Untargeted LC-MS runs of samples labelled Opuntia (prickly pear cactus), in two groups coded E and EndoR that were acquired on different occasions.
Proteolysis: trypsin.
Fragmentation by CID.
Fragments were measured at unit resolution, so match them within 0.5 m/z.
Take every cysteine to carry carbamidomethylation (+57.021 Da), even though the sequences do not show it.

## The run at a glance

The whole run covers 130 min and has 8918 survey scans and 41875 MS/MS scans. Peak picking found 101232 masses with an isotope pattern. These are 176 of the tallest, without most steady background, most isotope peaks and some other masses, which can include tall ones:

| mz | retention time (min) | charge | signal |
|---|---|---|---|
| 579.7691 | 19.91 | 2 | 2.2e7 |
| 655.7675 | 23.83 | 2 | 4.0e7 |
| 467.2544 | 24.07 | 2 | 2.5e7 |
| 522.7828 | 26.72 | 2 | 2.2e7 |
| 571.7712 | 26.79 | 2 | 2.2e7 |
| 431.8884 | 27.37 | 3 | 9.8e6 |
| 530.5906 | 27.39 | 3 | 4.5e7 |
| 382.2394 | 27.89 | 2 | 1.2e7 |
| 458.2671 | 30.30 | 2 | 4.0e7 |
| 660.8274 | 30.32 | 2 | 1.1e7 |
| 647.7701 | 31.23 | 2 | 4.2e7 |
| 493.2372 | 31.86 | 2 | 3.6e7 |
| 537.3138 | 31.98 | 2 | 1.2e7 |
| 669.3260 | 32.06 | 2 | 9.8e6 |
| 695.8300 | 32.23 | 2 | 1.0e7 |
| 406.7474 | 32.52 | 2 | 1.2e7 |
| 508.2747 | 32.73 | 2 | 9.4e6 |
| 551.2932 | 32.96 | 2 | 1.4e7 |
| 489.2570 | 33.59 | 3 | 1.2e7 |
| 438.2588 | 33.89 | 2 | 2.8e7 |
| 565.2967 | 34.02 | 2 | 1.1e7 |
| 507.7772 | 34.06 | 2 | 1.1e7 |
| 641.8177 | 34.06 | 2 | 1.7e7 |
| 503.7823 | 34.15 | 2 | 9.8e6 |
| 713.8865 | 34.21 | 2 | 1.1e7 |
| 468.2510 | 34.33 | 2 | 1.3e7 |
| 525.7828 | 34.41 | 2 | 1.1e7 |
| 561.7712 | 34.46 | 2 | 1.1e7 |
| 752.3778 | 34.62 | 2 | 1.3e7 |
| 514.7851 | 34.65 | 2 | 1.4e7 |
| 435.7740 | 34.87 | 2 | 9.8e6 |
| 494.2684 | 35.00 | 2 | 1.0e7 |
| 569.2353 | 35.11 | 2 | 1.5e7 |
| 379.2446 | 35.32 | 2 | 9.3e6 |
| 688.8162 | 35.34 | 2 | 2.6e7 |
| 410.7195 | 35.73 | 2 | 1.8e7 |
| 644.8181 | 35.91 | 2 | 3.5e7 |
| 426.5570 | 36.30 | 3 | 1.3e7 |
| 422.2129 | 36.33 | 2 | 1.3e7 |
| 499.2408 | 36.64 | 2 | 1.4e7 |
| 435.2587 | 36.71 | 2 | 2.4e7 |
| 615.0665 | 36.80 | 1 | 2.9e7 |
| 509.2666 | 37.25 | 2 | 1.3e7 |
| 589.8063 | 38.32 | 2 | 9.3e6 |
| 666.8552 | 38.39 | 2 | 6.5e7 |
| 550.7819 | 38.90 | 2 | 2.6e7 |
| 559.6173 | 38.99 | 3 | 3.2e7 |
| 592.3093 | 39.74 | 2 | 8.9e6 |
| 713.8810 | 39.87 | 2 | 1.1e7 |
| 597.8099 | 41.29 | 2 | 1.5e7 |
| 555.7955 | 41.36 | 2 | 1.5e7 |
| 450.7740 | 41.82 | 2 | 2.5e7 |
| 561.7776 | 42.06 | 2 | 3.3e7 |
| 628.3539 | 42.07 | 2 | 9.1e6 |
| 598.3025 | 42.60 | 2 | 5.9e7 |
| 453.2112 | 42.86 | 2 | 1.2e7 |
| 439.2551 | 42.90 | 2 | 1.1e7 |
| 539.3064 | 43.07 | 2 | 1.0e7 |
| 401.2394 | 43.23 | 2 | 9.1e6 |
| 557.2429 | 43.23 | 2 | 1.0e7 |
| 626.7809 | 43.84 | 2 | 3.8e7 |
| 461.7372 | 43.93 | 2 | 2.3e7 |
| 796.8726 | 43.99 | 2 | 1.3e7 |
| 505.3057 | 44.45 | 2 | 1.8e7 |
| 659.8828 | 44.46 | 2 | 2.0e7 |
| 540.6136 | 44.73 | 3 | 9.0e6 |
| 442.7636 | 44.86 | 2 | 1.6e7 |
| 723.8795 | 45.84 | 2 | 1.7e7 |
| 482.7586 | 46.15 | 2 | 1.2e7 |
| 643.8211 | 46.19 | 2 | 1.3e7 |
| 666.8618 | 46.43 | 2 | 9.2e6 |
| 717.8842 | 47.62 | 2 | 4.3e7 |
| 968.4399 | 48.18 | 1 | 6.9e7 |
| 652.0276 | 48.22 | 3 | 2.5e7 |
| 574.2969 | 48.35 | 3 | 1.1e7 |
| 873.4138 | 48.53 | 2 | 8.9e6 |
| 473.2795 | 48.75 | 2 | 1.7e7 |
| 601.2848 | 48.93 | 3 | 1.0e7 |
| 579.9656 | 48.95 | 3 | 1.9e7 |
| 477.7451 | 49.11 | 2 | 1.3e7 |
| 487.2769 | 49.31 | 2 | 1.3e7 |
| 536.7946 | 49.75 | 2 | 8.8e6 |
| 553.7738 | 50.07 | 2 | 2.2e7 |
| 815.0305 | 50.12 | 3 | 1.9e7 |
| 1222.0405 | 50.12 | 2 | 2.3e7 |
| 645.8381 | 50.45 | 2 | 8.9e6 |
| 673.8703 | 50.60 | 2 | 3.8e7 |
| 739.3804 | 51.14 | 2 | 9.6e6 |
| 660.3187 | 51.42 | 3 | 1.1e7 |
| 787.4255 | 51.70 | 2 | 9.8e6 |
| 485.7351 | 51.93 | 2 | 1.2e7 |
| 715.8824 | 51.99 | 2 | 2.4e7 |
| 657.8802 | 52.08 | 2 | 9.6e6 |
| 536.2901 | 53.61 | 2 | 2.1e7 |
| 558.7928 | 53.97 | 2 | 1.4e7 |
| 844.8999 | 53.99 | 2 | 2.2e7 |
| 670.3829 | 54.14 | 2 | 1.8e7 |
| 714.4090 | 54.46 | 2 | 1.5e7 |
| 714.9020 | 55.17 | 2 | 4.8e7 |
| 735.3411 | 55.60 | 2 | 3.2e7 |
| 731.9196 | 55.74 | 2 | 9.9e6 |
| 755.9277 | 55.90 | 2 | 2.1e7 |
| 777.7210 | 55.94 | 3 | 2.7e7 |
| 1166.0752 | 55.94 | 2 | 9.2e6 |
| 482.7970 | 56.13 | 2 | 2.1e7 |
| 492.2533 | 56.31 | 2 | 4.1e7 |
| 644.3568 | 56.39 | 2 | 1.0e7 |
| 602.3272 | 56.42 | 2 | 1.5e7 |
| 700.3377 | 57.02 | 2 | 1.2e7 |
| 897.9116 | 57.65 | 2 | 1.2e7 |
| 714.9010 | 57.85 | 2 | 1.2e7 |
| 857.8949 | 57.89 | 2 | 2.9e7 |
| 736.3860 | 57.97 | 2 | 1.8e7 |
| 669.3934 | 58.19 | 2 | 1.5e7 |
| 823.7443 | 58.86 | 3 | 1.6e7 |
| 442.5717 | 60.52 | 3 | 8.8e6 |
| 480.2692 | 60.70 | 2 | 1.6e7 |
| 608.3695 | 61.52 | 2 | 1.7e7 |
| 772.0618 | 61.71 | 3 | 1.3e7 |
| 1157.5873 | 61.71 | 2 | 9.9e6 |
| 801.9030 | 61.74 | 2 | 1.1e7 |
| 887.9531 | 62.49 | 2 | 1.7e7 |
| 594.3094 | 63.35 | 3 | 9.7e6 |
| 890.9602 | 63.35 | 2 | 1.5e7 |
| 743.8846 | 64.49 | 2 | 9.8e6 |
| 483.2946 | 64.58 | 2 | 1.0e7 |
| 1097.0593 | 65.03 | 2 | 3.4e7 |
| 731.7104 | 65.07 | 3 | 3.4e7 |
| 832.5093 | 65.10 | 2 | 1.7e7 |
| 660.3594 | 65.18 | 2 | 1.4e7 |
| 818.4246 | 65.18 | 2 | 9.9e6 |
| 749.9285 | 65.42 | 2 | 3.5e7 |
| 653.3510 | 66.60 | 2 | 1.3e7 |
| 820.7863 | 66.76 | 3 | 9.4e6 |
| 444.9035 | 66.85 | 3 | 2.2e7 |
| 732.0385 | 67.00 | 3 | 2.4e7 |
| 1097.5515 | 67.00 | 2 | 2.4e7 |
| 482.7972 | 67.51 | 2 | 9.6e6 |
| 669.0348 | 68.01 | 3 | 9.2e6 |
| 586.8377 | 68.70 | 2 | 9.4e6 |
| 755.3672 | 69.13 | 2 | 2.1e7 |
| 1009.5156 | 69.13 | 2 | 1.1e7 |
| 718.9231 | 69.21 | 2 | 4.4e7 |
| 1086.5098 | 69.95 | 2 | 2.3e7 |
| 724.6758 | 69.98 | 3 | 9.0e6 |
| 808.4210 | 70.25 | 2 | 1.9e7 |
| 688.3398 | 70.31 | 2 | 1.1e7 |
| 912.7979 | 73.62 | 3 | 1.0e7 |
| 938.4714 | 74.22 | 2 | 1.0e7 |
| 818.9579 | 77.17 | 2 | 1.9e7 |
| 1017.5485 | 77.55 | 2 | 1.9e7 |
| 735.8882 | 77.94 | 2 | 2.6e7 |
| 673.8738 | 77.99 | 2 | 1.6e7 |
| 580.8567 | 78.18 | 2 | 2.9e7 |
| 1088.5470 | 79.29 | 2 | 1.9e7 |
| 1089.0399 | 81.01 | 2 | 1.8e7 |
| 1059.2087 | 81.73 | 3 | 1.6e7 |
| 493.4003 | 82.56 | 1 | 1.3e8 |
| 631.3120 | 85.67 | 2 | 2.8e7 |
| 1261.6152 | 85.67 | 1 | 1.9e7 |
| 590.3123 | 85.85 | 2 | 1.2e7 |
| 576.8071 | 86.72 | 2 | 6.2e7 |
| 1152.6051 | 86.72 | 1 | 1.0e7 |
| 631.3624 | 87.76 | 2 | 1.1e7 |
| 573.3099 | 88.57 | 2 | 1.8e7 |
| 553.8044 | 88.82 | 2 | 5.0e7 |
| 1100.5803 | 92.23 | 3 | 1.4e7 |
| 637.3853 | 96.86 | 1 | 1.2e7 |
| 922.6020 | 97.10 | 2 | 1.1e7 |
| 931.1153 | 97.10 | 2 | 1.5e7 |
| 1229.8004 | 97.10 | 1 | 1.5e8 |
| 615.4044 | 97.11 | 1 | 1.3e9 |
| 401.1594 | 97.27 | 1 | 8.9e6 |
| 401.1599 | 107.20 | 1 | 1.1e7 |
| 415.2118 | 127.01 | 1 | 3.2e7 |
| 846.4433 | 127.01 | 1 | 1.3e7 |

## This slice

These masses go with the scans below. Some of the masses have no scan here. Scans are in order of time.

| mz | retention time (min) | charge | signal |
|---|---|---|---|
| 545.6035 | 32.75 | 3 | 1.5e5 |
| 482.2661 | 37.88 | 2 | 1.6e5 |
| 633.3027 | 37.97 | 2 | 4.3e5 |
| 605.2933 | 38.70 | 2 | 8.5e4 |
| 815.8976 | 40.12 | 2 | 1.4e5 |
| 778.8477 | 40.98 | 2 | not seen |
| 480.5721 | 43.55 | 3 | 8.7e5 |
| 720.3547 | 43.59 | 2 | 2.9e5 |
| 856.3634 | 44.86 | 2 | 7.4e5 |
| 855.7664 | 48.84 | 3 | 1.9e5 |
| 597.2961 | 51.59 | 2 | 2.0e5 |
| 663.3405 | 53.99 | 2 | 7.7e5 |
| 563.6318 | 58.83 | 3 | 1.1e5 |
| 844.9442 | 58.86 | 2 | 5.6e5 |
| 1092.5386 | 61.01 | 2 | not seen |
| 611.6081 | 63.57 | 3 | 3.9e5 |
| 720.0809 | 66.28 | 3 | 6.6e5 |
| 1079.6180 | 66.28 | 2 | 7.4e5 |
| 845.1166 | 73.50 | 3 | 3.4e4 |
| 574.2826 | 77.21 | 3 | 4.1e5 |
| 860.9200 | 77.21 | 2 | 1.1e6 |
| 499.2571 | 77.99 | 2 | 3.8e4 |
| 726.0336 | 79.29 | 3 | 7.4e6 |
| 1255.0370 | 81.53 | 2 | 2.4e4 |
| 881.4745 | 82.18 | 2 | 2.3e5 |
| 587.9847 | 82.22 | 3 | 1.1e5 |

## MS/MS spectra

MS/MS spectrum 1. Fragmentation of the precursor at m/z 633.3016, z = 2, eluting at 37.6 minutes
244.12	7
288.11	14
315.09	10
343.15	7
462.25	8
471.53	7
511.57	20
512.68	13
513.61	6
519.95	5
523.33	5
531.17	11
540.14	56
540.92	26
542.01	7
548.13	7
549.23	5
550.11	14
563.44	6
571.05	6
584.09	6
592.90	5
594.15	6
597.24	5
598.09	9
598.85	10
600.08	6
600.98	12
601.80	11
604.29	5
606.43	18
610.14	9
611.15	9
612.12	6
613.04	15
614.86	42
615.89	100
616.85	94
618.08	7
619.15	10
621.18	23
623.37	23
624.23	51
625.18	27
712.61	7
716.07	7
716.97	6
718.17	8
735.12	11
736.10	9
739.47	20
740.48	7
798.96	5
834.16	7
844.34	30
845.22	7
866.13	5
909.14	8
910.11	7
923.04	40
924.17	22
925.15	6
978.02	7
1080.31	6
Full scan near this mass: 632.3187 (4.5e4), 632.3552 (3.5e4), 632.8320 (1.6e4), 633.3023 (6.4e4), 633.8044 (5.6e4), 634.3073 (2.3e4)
Annotated peaks:
m/z 288.11: y2
m/z 550.11: y4
m/z 621.18: y5
m/z 735.12: y6
m/z 462.25: y8²⁺
m/z 511.57: y9²⁺
m/z 540.14: y10²⁺
m/z 244.12: b3
m/z 343.15: b4
m/z 531.17: b6
m/z 718.17: y6-NH3
m/z 315.09: a4
m/z 624.23: prec-H2O²⁺
Peptide: SVGVGMNAM(+15.99)DLR, probability 99%

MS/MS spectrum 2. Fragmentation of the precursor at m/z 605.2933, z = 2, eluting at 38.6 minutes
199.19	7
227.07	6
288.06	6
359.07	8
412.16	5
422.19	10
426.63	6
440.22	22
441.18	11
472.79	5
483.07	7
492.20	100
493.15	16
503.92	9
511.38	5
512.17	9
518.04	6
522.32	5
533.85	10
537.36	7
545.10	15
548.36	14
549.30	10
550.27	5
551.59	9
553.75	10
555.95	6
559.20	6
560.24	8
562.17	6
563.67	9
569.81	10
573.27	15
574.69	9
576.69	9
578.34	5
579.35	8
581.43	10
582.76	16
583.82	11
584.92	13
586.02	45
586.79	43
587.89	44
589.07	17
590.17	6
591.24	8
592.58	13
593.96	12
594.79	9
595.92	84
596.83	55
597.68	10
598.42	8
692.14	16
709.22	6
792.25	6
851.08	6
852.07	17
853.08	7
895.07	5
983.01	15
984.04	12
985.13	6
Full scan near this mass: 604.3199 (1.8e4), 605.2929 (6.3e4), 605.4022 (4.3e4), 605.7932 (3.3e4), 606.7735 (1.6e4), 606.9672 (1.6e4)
Annotated peaks:
m/z 288.06: y2
m/z 359.07: y3
m/z 545.10: y5
m/z 692.14: y6
m/z 852.07: y7
m/z 426.63: y7²⁺
m/z 983.01: y8
m/z 492.20: y8²⁺
m/z 227.07: b2
m/z 518.04: b4
m/z 851.08: b7
m/z 595.92: prec-H2O²⁺
m/z 853.08: y7 isotope
m/z 984.04: y8 isotope
Peptide: LLMCM(+15.99)GEAIR, probability 70%; or LLMCM(+15.99)GEALR, probability 25%
Mass alone cannot separate the I and L versions.

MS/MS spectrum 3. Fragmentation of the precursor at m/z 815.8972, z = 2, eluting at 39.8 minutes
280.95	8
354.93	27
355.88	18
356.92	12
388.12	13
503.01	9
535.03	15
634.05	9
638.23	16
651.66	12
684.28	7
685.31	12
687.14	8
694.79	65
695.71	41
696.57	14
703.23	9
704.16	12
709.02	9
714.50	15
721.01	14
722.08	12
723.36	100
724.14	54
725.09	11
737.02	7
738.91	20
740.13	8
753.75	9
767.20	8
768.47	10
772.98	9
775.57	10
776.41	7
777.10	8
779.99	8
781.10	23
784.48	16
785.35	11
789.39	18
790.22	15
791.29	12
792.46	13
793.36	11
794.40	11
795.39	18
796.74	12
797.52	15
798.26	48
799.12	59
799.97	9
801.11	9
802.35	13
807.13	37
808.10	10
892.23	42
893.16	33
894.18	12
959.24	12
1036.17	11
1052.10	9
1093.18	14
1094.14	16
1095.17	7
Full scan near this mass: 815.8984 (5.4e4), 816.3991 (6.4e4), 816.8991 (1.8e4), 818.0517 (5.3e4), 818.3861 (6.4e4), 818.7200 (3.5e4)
Annotated peaks:
m/z 388.12: y4
m/z 535.03: y5
m/z 795.39: y7
m/z 892.23: y8
m/z 1036.17: y10
m/z 1093.18: y11
m/z 694.79: y14²⁺
m/z 723.36: y15²⁺
m/z 634.05: b8-H2O
m/z 721.01: b9-H2O
Peptide: GQGPPTGGSPPYFGPSK, probability 99%

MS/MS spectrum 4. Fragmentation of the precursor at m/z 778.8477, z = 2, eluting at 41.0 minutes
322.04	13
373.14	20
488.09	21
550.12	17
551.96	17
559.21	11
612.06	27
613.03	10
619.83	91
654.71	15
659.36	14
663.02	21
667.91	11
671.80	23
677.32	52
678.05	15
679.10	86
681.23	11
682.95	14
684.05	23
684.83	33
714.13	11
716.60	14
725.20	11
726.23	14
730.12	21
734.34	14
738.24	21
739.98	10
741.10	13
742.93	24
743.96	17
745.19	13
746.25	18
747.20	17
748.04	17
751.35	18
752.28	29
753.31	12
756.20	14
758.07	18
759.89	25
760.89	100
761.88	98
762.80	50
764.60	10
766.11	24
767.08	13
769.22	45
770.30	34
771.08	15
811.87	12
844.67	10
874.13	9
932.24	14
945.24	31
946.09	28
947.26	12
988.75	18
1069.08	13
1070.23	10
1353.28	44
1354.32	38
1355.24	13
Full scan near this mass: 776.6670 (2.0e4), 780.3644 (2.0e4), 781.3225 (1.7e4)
Annotated peaks:
m/z 373.14: y3
m/z 488.09: y4
m/z 559.21: y5
m/z 874.13: y8
m/z 945.24: y9
m/z 619.83: y12²⁺
m/z 612.06: b5
m/z 613.03: b5 isotope
Peptide: (+42.01)-M(+15.99)EPPVAEDAADPTR, probability 95%

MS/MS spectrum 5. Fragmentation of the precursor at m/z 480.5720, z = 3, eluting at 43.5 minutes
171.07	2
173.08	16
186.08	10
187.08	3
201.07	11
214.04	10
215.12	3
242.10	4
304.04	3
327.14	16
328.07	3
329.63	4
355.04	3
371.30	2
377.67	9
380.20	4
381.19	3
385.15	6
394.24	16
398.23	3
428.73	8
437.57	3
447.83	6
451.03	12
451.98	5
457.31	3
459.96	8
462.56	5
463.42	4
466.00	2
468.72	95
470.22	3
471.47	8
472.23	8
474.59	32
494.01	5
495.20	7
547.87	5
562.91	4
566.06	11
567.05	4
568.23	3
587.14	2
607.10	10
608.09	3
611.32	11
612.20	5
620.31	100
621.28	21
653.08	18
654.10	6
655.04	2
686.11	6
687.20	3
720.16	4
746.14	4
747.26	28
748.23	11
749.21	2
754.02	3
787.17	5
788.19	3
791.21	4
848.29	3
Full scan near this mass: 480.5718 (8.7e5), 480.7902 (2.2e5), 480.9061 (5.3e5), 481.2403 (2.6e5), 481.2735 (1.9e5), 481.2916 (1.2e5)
Annotated peaks:
m/z 304.04: y2
m/z 451.03: y3
m/z 566.06: y4
m/z 653.08: y5
m/z 327.14: y5²⁺
m/z 377.67: y6²⁺
m/z 620.31: y10²⁺
m/z 201.07: b2
m/z 686.11: b6
m/z 787.17: b7
m/z 394.24: b7²⁺
m/z 437.57: b8²⁺
m/z 495.20: b9²⁺
m/z 611.32: y10-H2O²⁺
m/z 428.73: b8-H2O²⁺
m/z 474.59: prec-H2O³⁺
m/z 451.98: y3 isotope
m/z 567.05: y4 isotope
m/z 654.10: y5 isotope
m/z 687.20: b6 isotope
m/z 788.19: b7 isotope
Peptide: SLDKELTSDFER, probability 99%

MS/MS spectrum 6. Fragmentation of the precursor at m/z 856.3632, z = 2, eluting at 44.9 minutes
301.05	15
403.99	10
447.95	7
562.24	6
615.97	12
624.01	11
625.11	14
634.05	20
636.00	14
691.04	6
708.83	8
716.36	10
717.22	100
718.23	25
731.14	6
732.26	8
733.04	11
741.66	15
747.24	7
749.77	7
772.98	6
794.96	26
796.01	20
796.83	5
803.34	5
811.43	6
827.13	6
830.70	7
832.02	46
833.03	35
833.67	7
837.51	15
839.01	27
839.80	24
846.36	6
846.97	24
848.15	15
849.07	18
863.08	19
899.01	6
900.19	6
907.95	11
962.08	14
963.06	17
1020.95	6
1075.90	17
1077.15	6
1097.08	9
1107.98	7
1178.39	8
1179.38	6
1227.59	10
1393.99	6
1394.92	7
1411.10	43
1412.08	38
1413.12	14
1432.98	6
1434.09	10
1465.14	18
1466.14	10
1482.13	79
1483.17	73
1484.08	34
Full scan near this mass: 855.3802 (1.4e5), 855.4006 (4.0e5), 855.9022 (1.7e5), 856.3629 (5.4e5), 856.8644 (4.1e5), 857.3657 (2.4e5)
Annotated peaks:
m/z 301.05: y3
m/z 447.95: y4
m/z 562.24: y6
m/z 691.04: y7
m/z 863.08: y9
m/z 962.08: y10
m/z 636.00: b6
m/z 849.07: b8
m/z 1411.10: b14
m/z 1482.13: b15
m/z 733.04: b7-NH3
m/z 832.02: b8-NH3
m/z 846.97: prec-H2O²⁺
m/z 1412.08: b14 isotope
m/z 1483.17: b15 isotope
Peptide: YGQDATNVGDEGGFAPN, probability 99%

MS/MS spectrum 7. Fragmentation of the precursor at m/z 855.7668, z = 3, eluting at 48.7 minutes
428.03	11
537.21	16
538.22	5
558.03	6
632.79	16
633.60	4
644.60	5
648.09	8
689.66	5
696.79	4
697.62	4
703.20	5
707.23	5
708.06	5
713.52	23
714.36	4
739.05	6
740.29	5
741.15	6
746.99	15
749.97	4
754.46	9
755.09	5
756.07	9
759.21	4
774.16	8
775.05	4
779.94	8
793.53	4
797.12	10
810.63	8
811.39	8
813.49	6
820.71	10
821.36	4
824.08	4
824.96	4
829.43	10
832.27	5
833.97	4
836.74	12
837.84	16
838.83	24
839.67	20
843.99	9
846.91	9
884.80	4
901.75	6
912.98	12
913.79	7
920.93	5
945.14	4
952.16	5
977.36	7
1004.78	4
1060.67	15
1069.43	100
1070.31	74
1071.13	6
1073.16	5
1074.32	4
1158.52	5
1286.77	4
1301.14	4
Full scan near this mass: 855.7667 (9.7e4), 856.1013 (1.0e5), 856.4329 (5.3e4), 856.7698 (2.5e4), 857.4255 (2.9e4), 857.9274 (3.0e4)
Annotated peaks:
m/z 558.03: y6
m/z 797.12: y9
m/z 632.79: y14²⁺
m/z 696.79: y15²⁺
m/z 754.46: y16²⁺
m/z 912.98: y19²⁺
m/z 977.36: y20²⁺
m/z 1069.43: y22²⁺
m/z 713.52: y22³⁺
m/z 756.07: y23³⁺
m/z 428.03: b4
m/z 741.15: b7
m/z 945.14: b9
m/z 811.39: y17²⁺ or y25-H2O³⁺
Peptide: DLAQPSEGFIDKPPTDGPAAPAAATK, probability 90%

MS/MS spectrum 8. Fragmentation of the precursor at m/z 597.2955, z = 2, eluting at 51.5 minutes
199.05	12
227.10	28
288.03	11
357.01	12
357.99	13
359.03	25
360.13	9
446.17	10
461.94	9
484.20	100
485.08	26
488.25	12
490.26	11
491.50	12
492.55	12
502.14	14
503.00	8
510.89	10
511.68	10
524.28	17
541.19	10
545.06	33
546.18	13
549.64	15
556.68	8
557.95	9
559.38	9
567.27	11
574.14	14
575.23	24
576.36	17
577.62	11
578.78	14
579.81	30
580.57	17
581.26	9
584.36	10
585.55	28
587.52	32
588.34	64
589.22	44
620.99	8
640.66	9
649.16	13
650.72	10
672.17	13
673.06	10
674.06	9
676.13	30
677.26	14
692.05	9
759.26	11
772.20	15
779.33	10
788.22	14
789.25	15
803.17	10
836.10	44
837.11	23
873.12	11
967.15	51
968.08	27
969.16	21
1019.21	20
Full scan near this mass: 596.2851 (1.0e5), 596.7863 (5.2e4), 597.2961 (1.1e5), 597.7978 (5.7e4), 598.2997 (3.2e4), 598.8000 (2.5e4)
Annotated peaks:
m/z 288.03: y2
m/z 359.03: y3
m/z 545.06: y5
m/z 676.13: y6
m/z 836.10: y7
m/z 967.15: y8
m/z 484.20: y8²⁺
m/z 227.10: b2
m/z 357.99: b3
m/z 649.16: b5
m/z 1019.21: b9
m/z 199.05: a2
m/z 588.34: prec-H2O²⁺
m/z 546.18: y5 isotope
m/z 677.26: y6 isotope
m/z 837.11: y7 isotope
m/z 968.08: y8 isotope
Peptide: LLMCMGEAIR, probability 70%; or LLMCMGEALR, probability 25%
Mass alone cannot separate the I and L versions.

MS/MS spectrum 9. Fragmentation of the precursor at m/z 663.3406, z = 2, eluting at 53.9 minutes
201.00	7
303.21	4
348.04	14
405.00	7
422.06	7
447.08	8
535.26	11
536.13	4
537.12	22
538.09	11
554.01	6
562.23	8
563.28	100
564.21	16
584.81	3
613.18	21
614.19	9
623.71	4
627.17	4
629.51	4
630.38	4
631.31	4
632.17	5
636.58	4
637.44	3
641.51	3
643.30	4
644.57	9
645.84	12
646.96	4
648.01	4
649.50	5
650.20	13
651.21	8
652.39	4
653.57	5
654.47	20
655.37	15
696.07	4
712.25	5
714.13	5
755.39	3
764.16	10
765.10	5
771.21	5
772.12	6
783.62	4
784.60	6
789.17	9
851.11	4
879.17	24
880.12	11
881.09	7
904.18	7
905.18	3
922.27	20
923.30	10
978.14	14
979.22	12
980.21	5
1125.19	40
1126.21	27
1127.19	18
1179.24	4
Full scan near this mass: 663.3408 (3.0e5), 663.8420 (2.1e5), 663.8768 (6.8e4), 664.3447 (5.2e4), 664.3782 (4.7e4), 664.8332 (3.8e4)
Annotated peaks:
m/z 422.06: y3
m/z 537.12: y4
m/z 650.20: y5
m/z 764.16: y6
m/z 879.17: y7
m/z 978.14: y8
m/z 1125.19: y9
m/z 563.28: y9²⁺
m/z 201.00: b2
m/z 348.04: b3
m/z 447.08: b4
m/z 562.23: b5
m/z 789.17: b7
m/z 904.18: b8
m/z 1179.24: b10
m/z 405.00: y3-NH3
m/z 632.17: y5-H2O
m/z 771.21: b7-H2O
m/z 772.12: b7-NH3
m/z 654.47: prec-H2O²⁺
m/z 765.10: y6 isotope
m/z 880.12: y7 isotope
m/z 905.18: b8 isotope
m/z 1126.21: y9 isotope
Peptide: TVFVDNIDFQK, probability 99%

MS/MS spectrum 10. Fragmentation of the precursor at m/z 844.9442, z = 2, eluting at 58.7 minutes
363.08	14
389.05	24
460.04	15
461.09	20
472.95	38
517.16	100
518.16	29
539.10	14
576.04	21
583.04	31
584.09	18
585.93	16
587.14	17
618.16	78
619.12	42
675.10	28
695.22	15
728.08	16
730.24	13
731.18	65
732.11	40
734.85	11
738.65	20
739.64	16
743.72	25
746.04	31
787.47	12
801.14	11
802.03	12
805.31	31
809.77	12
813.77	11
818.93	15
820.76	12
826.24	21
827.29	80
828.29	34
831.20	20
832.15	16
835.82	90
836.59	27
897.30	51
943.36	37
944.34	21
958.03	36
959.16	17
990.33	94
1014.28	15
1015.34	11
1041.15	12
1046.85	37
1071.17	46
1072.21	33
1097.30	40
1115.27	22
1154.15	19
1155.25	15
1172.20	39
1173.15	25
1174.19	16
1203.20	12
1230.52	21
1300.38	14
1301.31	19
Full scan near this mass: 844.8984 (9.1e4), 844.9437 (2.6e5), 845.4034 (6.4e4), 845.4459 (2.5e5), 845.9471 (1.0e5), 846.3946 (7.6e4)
Annotated peaks:
m/z 389.05: y3
m/z 460.04: y4
m/z 517.16: y5
m/z 618.16: y6
m/z 731.18: y7
m/z 943.36: y9
m/z 1014.28: y10
m/z 1115.27: y11
m/z 1230.52: y12
m/z 1301.31: y13
m/z 743.72: y15²⁺
m/z 787.47: y16²⁺
m/z 675.10: b7
m/z 746.04: b8
m/z 958.03: b10
m/z 1071.17: b11
m/z 1172.20: b12
m/z 1300.38: b14
m/z 826.24: y8-H2O
m/z 728.08: b8-H2O
m/z 835.82: prec-H2O²⁺
m/z 518.16: y5 isotope
m/z 619.12: y6 isotope
m/z 732.11: y7 isotope
m/z 944.34: y9 isotope
m/z 959.16: b10 isotope
m/z 1015.34: y10 isotope
m/z 1072.21: b11 isotope
m/z 1173.15: b12 isotope
Peptide: DSQGADTAVLLTGATIR, probability 99%

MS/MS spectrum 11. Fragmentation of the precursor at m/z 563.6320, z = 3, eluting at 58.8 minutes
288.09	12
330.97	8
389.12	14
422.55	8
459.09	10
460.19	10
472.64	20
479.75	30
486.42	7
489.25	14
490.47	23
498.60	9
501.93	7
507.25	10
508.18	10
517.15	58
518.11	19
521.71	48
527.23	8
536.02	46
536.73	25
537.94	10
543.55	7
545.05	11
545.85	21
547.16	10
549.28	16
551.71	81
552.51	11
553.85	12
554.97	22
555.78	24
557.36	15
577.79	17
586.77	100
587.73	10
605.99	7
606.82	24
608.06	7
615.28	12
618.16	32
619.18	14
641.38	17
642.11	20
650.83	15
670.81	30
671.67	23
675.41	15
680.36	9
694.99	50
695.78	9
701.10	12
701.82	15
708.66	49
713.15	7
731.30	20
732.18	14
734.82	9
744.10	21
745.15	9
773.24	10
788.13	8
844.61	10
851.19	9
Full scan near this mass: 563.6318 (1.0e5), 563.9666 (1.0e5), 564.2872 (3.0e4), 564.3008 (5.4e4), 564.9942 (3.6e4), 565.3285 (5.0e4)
Same neutral mass as scan 10, in a different charge state and at about the same time. Recurring here: scan 10's y3, y4, y5, y6, y7 and y15²⁺.
Annotated peaks:
m/z 288.09: y2
m/z 389.12: y3
m/z 460.19: y4
m/z 517.15: y5
m/z 618.16: y6
m/z 731.30: y7
m/z 744.10: y15²⁺
m/z 330.97: b3
m/z 459.09: b5
m/z 479.75: b10²⁺
m/z 536.02: b11²⁺
m/z 586.77: b12²⁺
m/z 615.28: b13²⁺
m/z 650.83: b14²⁺
m/z 527.23: b11-H2O²⁺
m/z 518.11: y5 isotope
m/z 619.18: y6 isotope
Peptide: DSQGADTAVLLTGATIR, probability 99%

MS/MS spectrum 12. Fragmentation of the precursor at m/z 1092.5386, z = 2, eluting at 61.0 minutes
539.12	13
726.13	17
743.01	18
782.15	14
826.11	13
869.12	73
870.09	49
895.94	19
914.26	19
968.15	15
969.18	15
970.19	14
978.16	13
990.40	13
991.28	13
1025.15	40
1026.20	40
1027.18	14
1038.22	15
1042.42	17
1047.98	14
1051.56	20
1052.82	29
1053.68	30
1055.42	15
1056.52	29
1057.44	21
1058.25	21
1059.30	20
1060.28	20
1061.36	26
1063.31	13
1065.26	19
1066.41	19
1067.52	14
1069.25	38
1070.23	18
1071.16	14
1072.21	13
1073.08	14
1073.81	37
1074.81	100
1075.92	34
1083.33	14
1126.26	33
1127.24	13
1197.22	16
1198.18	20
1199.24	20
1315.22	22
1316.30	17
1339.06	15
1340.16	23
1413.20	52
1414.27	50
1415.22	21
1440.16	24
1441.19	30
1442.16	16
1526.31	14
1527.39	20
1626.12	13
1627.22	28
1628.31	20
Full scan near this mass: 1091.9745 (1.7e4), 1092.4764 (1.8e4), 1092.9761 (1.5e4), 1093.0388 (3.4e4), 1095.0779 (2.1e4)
Annotated peaks:
m/z 782.15: y7
m/z 869.12: y8
m/z 968.15: y9
m/z 1025.15: y10
m/z 1126.26: y11
m/z 1197.22: y12
m/z 1413.20: y14
m/z 991.28: y20²⁺
m/z 969.18: b10-H2O
m/z 1083.33: prec-H2O²⁺
m/z 870.09: y8 isotope
m/z 1127.24: y11 isotope
m/z 1414.27: y14 isotope
Peptide: TTDGGLLISEATGVSDTAQGYK, probability 90%

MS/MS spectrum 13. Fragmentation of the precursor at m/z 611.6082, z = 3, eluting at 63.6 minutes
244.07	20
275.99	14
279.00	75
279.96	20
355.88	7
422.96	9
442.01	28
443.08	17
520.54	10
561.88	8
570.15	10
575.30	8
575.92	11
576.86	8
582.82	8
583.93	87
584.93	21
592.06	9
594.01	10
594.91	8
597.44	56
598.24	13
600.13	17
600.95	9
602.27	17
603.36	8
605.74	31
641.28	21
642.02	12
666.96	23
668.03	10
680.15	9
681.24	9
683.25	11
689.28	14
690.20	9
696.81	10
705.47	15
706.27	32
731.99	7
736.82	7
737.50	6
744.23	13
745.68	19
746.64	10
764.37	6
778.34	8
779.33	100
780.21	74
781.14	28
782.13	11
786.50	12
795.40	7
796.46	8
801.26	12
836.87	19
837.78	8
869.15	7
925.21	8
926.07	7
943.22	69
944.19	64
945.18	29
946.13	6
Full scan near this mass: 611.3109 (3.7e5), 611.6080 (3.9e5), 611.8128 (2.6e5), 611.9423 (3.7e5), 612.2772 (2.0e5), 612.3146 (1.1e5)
Annotated peaks:
m/z 244.07: y2
m/z 570.15: y5
m/z 683.25: y6
m/z 583.93: y9²⁺
m/z 641.28: y10²⁺
m/z 706.27: y11²⁺
m/z 779.33: y12²⁺
m/z 836.87: y13²⁺
m/z 275.99: b2
m/z 422.96: b3
m/z 666.96: b5
m/z 575.92: b8²⁺
m/z 689.28: b10²⁺
m/z 745.68: b11²⁺
m/z 795.40: b12²⁺
m/z 736.82: b11-H2O²⁺
m/z 786.50: b12-H2O²⁺
m/z 605.74: prec-H2O³⁺
m/z 668.03: b5 isotope
Peptide: CDFEDCHWLNIVPK, probability 99%

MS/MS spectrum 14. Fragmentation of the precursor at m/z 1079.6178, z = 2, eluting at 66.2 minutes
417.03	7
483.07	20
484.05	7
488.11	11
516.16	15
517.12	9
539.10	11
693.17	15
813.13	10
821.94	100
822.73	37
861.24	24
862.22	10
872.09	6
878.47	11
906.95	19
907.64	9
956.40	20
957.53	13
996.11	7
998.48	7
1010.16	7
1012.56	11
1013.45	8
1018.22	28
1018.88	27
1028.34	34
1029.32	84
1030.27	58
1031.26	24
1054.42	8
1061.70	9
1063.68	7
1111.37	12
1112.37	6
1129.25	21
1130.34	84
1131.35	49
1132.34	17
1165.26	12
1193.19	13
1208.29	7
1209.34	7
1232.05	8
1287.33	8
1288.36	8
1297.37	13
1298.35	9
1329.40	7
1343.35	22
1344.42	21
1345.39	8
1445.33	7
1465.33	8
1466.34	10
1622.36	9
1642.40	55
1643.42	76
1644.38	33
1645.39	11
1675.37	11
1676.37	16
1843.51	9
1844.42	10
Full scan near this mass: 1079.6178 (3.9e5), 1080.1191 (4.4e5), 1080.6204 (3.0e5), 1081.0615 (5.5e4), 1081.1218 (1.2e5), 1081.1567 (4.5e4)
Annotated peaks:
m/z 483.07: y5
m/z 693.17: y7
m/z 861.24: y9
m/z 1029.32: y11
m/z 1130.34: y12
m/z 1343.35: y15
m/z 821.94: y18²⁺
m/z 878.47: y19²⁺
m/z 906.95: y20²⁺
m/z 956.40: y21²⁺
m/z 516.16: b5
m/z 872.09: b9
m/z 1028.34: b11
m/z 1129.25: b12
m/z 1297.37: b14
m/z 1465.33: b16
m/z 1010.16: b11-H2O
m/z 1111.37: b12-H2O
m/z 1208.29: b13-H2O
m/z 488.11: a5
m/z 484.05: y5 isotope
m/z 862.22: y9 isotope
m/z 1030.27: y11 isotope
m/z 1131.35: y12 isotope
m/z 1209.34: b13-H2O isotope
m/z 1298.35: b14 isotope
m/z 1344.42: y15 isotope
Peptide: VFVGLPTTGGVTPAPAPLPAPAK, probability 99%

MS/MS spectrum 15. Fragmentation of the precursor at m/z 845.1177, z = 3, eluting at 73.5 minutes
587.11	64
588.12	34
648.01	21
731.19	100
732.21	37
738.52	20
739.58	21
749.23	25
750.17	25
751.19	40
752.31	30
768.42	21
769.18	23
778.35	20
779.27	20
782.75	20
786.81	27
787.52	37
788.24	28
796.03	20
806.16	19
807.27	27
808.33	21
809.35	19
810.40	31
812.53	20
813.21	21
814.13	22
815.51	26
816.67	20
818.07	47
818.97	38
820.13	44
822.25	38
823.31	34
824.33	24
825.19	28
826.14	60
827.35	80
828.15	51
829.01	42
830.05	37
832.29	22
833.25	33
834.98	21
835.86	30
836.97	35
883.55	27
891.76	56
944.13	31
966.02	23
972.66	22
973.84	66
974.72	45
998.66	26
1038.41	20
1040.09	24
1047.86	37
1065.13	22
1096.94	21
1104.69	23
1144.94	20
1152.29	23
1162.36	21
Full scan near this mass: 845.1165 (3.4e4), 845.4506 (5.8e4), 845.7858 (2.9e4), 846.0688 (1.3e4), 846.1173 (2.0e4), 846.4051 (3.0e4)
Annotated peaks:
m/z 587.11: y5
m/z 1065.13: y9
m/z 891.76: y16²⁺
m/z 1047.86: y19²⁺
m/z 1104.69: y20²⁺
m/z 751.19: b7
m/z 822.25: b8
m/z 973.84: b18²⁺
Peptide: VLLIVNVASQCGLTNSNYPELTK, probability 90%

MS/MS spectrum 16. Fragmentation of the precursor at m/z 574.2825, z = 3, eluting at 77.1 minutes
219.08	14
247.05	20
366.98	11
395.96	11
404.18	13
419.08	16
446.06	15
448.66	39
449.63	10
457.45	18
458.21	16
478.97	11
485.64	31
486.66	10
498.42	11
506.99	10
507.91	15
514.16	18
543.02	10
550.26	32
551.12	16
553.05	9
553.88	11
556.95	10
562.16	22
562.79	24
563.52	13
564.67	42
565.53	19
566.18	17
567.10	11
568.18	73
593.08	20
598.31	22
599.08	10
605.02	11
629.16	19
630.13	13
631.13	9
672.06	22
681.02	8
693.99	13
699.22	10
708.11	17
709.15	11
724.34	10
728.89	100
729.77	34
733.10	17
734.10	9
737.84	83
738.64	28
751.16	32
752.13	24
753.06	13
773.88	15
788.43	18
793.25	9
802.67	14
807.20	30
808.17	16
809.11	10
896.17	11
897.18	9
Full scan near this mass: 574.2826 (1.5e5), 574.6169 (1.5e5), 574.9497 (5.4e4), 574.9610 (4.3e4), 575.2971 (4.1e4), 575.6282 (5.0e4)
Annotated peaks:
m/z 446.06: y4
m/z 593.08: y5
m/z 693.99: y6
m/z 751.16: y7
m/z 506.99: y9²⁺
m/z 737.84: y13²⁺
m/z 247.05: b2
m/z 708.11: b6
m/z 807.20: b7
m/z 404.18: b7²⁺
m/z 485.64: b8²⁺
m/z 514.16: b9²⁺
m/z 564.67: b10²⁺
m/z 724.34: b13²⁺
m/z 773.88: b14²⁺
m/z 219.08: a2
m/z 568.18: prec-H2O³⁺
m/z 808.17: b7 isotope
Peptide: VFNFAEVYGTFDGVR, probability 99%

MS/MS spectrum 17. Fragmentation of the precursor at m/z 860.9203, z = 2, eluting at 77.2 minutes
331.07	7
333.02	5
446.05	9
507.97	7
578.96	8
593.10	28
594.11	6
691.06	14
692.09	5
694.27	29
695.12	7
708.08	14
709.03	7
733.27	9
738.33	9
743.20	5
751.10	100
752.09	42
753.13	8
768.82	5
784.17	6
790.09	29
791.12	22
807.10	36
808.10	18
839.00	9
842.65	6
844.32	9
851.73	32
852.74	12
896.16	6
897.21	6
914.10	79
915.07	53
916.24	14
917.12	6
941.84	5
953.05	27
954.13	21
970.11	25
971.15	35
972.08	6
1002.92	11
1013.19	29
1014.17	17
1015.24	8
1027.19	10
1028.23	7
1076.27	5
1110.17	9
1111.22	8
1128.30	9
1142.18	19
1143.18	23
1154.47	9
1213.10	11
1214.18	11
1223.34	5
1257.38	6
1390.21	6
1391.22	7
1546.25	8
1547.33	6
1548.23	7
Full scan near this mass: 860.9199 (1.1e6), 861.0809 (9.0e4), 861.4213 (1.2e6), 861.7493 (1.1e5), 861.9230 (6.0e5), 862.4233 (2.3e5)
Same neutral mass as scan 16, in a different charge state and at about the same time. Recurring here: that scan's b6, b7, y4, y5, y6 and y7.
Annotated peaks:
m/z 331.07: y3
m/z 446.05: y4
m/z 593.10: y5
m/z 694.27: y6
m/z 751.10: y7
m/z 914.10: y8
m/z 1013.19: y9
m/z 1142.18: y10
m/z 1213.10: y11
m/z 507.97: b4
m/z 578.96: b5
m/z 708.08: b6
m/z 807.10: b7
m/z 970.11: b8
m/z 1027.19: b9
m/z 1128.30: b10
m/z 1390.21: b12
m/z 1546.25: b14
m/z 896.16: y8-H2O
m/z 691.06: b6-NH3
m/z 790.09: b7-NH3
m/z 953.05: b8-NH3
m/z 1110.17: b10-H2O
m/z 1257.38: b11-H2O
m/z 333.02: a3
m/z 851.73: prec-H2O²⁺
m/z 594.11: y5 isotope
m/z 692.09: b6-NH3 isotope
m/z 695.12: y6 isotope
m/z 709.03: b6 isotope
m/z 752.09: y7 isotope
m/z 808.10: b7 isotope
m/z 915.07: y8 isotope
m/z 1014.17: y9 isotope
m/z 1028.23: b9 isotope
m/z 1547.33: b14 isotope
Peptide: VFNFAEVYGTFDGVR, probability 99%

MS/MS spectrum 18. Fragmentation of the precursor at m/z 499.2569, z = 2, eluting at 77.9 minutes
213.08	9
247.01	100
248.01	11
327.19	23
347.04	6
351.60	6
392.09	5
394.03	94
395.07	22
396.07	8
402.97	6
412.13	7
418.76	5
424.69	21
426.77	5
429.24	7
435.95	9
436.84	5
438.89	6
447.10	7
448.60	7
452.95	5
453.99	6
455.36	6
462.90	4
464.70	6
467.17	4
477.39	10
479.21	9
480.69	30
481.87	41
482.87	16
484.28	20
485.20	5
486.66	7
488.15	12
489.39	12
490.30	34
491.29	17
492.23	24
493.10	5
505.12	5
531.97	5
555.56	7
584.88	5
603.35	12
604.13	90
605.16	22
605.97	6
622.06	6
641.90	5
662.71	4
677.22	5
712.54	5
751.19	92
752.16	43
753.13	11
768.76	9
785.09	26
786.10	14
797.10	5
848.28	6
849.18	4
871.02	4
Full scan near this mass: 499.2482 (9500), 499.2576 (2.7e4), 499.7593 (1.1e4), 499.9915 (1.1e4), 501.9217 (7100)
Annotated peaks:
m/z 247.01: y2
m/z 394.03: y3
m/z 622.06: y5
m/z 785.09: y6
m/z 213.08: b2
m/z 505.12: b4
m/z 604.13: b5
m/z 751.19: b6
m/z 848.28: b7
m/z 490.30: prec-H2O²⁺
m/z 395.07: y3 isotope
m/z 605.16: b5 isotope
m/z 752.16: b6 isotope
m/z 786.10: y6 isotope
Peptide: VLYEVFPM, probability 99%

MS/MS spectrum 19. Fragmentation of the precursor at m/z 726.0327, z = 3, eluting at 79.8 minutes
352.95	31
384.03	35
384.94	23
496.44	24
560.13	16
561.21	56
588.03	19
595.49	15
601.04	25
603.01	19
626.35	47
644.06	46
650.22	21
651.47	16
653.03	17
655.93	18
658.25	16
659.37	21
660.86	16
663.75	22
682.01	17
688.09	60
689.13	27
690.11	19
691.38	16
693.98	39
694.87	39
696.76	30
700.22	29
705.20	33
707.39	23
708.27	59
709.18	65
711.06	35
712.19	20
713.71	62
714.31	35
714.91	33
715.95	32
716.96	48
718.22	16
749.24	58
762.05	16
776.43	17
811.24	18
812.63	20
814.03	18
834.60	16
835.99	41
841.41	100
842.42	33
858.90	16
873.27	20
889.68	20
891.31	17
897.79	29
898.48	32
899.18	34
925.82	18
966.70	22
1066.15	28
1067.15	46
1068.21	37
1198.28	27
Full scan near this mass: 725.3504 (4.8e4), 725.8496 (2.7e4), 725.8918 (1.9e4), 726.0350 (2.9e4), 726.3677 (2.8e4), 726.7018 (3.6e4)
Annotated peaks: no assignments
Peptide: unassigned

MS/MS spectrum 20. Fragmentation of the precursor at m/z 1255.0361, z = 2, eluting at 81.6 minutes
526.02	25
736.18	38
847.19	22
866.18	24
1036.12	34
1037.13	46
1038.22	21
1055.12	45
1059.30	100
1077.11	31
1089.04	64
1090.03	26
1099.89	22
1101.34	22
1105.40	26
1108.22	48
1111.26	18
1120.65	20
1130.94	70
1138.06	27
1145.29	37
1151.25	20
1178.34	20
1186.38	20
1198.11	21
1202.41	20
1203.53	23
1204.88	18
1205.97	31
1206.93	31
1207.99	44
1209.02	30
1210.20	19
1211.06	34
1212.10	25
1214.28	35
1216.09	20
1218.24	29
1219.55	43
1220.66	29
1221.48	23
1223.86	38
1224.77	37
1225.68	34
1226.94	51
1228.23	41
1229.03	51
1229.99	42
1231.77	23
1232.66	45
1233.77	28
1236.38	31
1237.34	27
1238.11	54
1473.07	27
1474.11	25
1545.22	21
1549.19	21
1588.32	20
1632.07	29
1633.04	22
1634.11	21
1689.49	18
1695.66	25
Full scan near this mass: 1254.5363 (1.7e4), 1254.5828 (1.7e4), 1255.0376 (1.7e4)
Annotated peaks:
m/z 526.02: y4
m/z 736.18: y6
m/z 1036.12: y9
m/z 1151.25: y10
m/z 847.19: y7-NH3
Peptide: GPTFDMDLSDFMDGDQPISYEK at M+1, probability 50%

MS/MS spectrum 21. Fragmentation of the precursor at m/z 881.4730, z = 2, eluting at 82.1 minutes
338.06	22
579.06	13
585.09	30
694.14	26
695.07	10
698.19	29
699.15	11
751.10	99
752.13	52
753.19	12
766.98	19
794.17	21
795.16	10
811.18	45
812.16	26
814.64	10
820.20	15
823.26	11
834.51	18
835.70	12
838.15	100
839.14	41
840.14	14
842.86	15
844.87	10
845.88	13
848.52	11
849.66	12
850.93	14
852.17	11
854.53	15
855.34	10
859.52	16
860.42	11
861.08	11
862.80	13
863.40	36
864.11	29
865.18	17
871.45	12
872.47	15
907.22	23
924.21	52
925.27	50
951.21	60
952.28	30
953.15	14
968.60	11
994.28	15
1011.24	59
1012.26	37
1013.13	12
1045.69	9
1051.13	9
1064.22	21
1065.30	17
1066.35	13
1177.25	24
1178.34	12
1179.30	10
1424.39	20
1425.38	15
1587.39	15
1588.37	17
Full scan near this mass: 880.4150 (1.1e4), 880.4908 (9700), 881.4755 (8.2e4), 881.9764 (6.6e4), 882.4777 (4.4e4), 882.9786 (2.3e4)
Annotated peaks:
m/z 338.06: y2
m/z 579.06: y4
m/z 694.14: y5
m/z 751.10: y6
m/z 838.15: y7
m/z 951.21: y8
m/z 1064.22: y9
m/z 1177.25: y10
m/z 585.09: b5
m/z 698.19: b6
m/z 811.18: b7
m/z 924.21: b8
m/z 1011.24: b9
m/z 1424.39: b13
m/z 1587.39: b14
m/z 820.20: y7-H2O
m/z 794.17: b7-NH3
m/z 907.22: b8-NH3
m/z 994.28: b9-NH3
m/z 872.47: prec-H2O²⁺
m/z 695.07: y5 isotope
m/z 699.15: b6 isotope
m/z 752.13: y6 isotope
m/z 795.16: b7-NH3 isotope
m/z 812.16: b7 isotope
m/z 839.14: y7 isotope
m/z 952.28: y8 isotope
m/z 1012.26: b9 isotope
m/z 1065.30: y9 isotope
m/z 1178.34: y10 isotope
m/z 1425.38: b13 isotope
m/z 1588.37: b14 isotope
Peptide: DIENILILSGDQLYR, probability 99%

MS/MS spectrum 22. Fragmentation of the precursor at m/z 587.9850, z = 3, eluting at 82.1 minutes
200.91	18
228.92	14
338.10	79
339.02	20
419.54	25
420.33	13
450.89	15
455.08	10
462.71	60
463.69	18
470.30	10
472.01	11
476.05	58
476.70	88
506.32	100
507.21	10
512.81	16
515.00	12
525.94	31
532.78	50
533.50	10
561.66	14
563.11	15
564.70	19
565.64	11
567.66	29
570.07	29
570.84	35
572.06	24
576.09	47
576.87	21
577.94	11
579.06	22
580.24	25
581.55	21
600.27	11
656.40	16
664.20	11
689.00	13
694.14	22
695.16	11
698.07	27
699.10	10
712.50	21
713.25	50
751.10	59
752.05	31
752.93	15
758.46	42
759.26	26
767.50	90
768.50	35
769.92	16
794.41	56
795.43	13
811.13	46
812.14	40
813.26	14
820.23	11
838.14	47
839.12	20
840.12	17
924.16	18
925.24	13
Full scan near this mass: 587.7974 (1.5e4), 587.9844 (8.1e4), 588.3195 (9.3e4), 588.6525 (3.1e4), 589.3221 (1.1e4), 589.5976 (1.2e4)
The same neutral mass as scan 21, at another charge and at about the same time. Shared peaks include that scan's b6, b7, b8, y2, y4, y5, y6 and y7.
Annotated peaks:
m/z 338.10: y2
m/z 450.89: y3
m/z 579.06: y4
m/z 694.14: y5
m/z 751.10: y6
m/z 838.14: y7
m/z 419.54: y7²⁺
m/z 476.70: y8²⁺
m/z 532.78: y9²⁺
m/z 767.50: y13²⁺
m/z 228.92: b2
m/z 472.01: b4
m/z 698.07: b6
m/z 811.13: b7
m/z 924.16: b8
m/z 462.71: b8²⁺
m/z 506.32: b9²⁺
m/z 656.40: b12²⁺
m/z 713.25: b13²⁺
m/z 794.41: b14²⁺
m/z 200.91: a2
m/z 695.16: y5 isotope
m/z 699.10: b6 isotope
m/z 752.05: y6 isotope
m/z 839.12: y7 isotope
m/z 925.24: b8 isotope
Peptide: DIENILILSGDQLYR, probability 99%

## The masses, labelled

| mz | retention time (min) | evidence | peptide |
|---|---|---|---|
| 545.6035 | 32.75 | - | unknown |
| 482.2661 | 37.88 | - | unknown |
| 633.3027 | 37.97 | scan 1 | SVGVGMNAM(+15.99)DLR |
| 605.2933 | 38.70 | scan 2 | LLMCM(+15.99)GEAIR (I or L uncertain) |
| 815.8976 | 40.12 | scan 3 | GQGPPTGGSPPYFGPSK |
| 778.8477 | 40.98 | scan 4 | (+42.01)-M(+15.99)EPPVAEDAADPTR |
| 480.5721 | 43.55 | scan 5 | SLDKELTSDFER |
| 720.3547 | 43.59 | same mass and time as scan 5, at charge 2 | SLDKELTSDFER |
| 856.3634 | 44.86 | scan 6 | YGQDATNVGDEGGFAPN |
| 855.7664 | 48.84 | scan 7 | DLAQPSEGFIDKPPTDGPAAPAAATK |
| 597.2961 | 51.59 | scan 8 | LLMCMGEAIR (I or L uncertain) |
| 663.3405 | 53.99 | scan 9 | TVFVDNIDFQK |
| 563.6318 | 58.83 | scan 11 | DSQGADTAVLLTGATIR |
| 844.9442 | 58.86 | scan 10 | DSQGADTAVLLTGATIR |
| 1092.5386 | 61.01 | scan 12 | TTDGGLLISEATGVSDTAQGYK |
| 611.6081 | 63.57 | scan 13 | CDFEDCHWLNIVPK |
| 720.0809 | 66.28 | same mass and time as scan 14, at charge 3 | VFVGLPTTGGVTPAPAPLPAPAK |
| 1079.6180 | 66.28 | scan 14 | VFVGLPTTGGVTPAPAPLPAPAK |
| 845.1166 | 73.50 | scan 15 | VLLIVNVASQCGLTNSNYPELTK |
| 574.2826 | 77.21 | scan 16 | VFNFAEVYGTFDGVR |
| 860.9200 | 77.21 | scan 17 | VFNFAEVYGTFDGVR |
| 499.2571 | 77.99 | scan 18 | VLYEVFPM |
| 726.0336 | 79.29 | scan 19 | unknown |
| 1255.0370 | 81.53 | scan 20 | GPTFDMDLSDFMDGDQPISYEK at M+1 (uncertain) |
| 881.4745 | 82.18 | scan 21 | DIENILILSGDQLYR |
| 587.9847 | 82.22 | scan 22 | DIENILILSGDQLYR |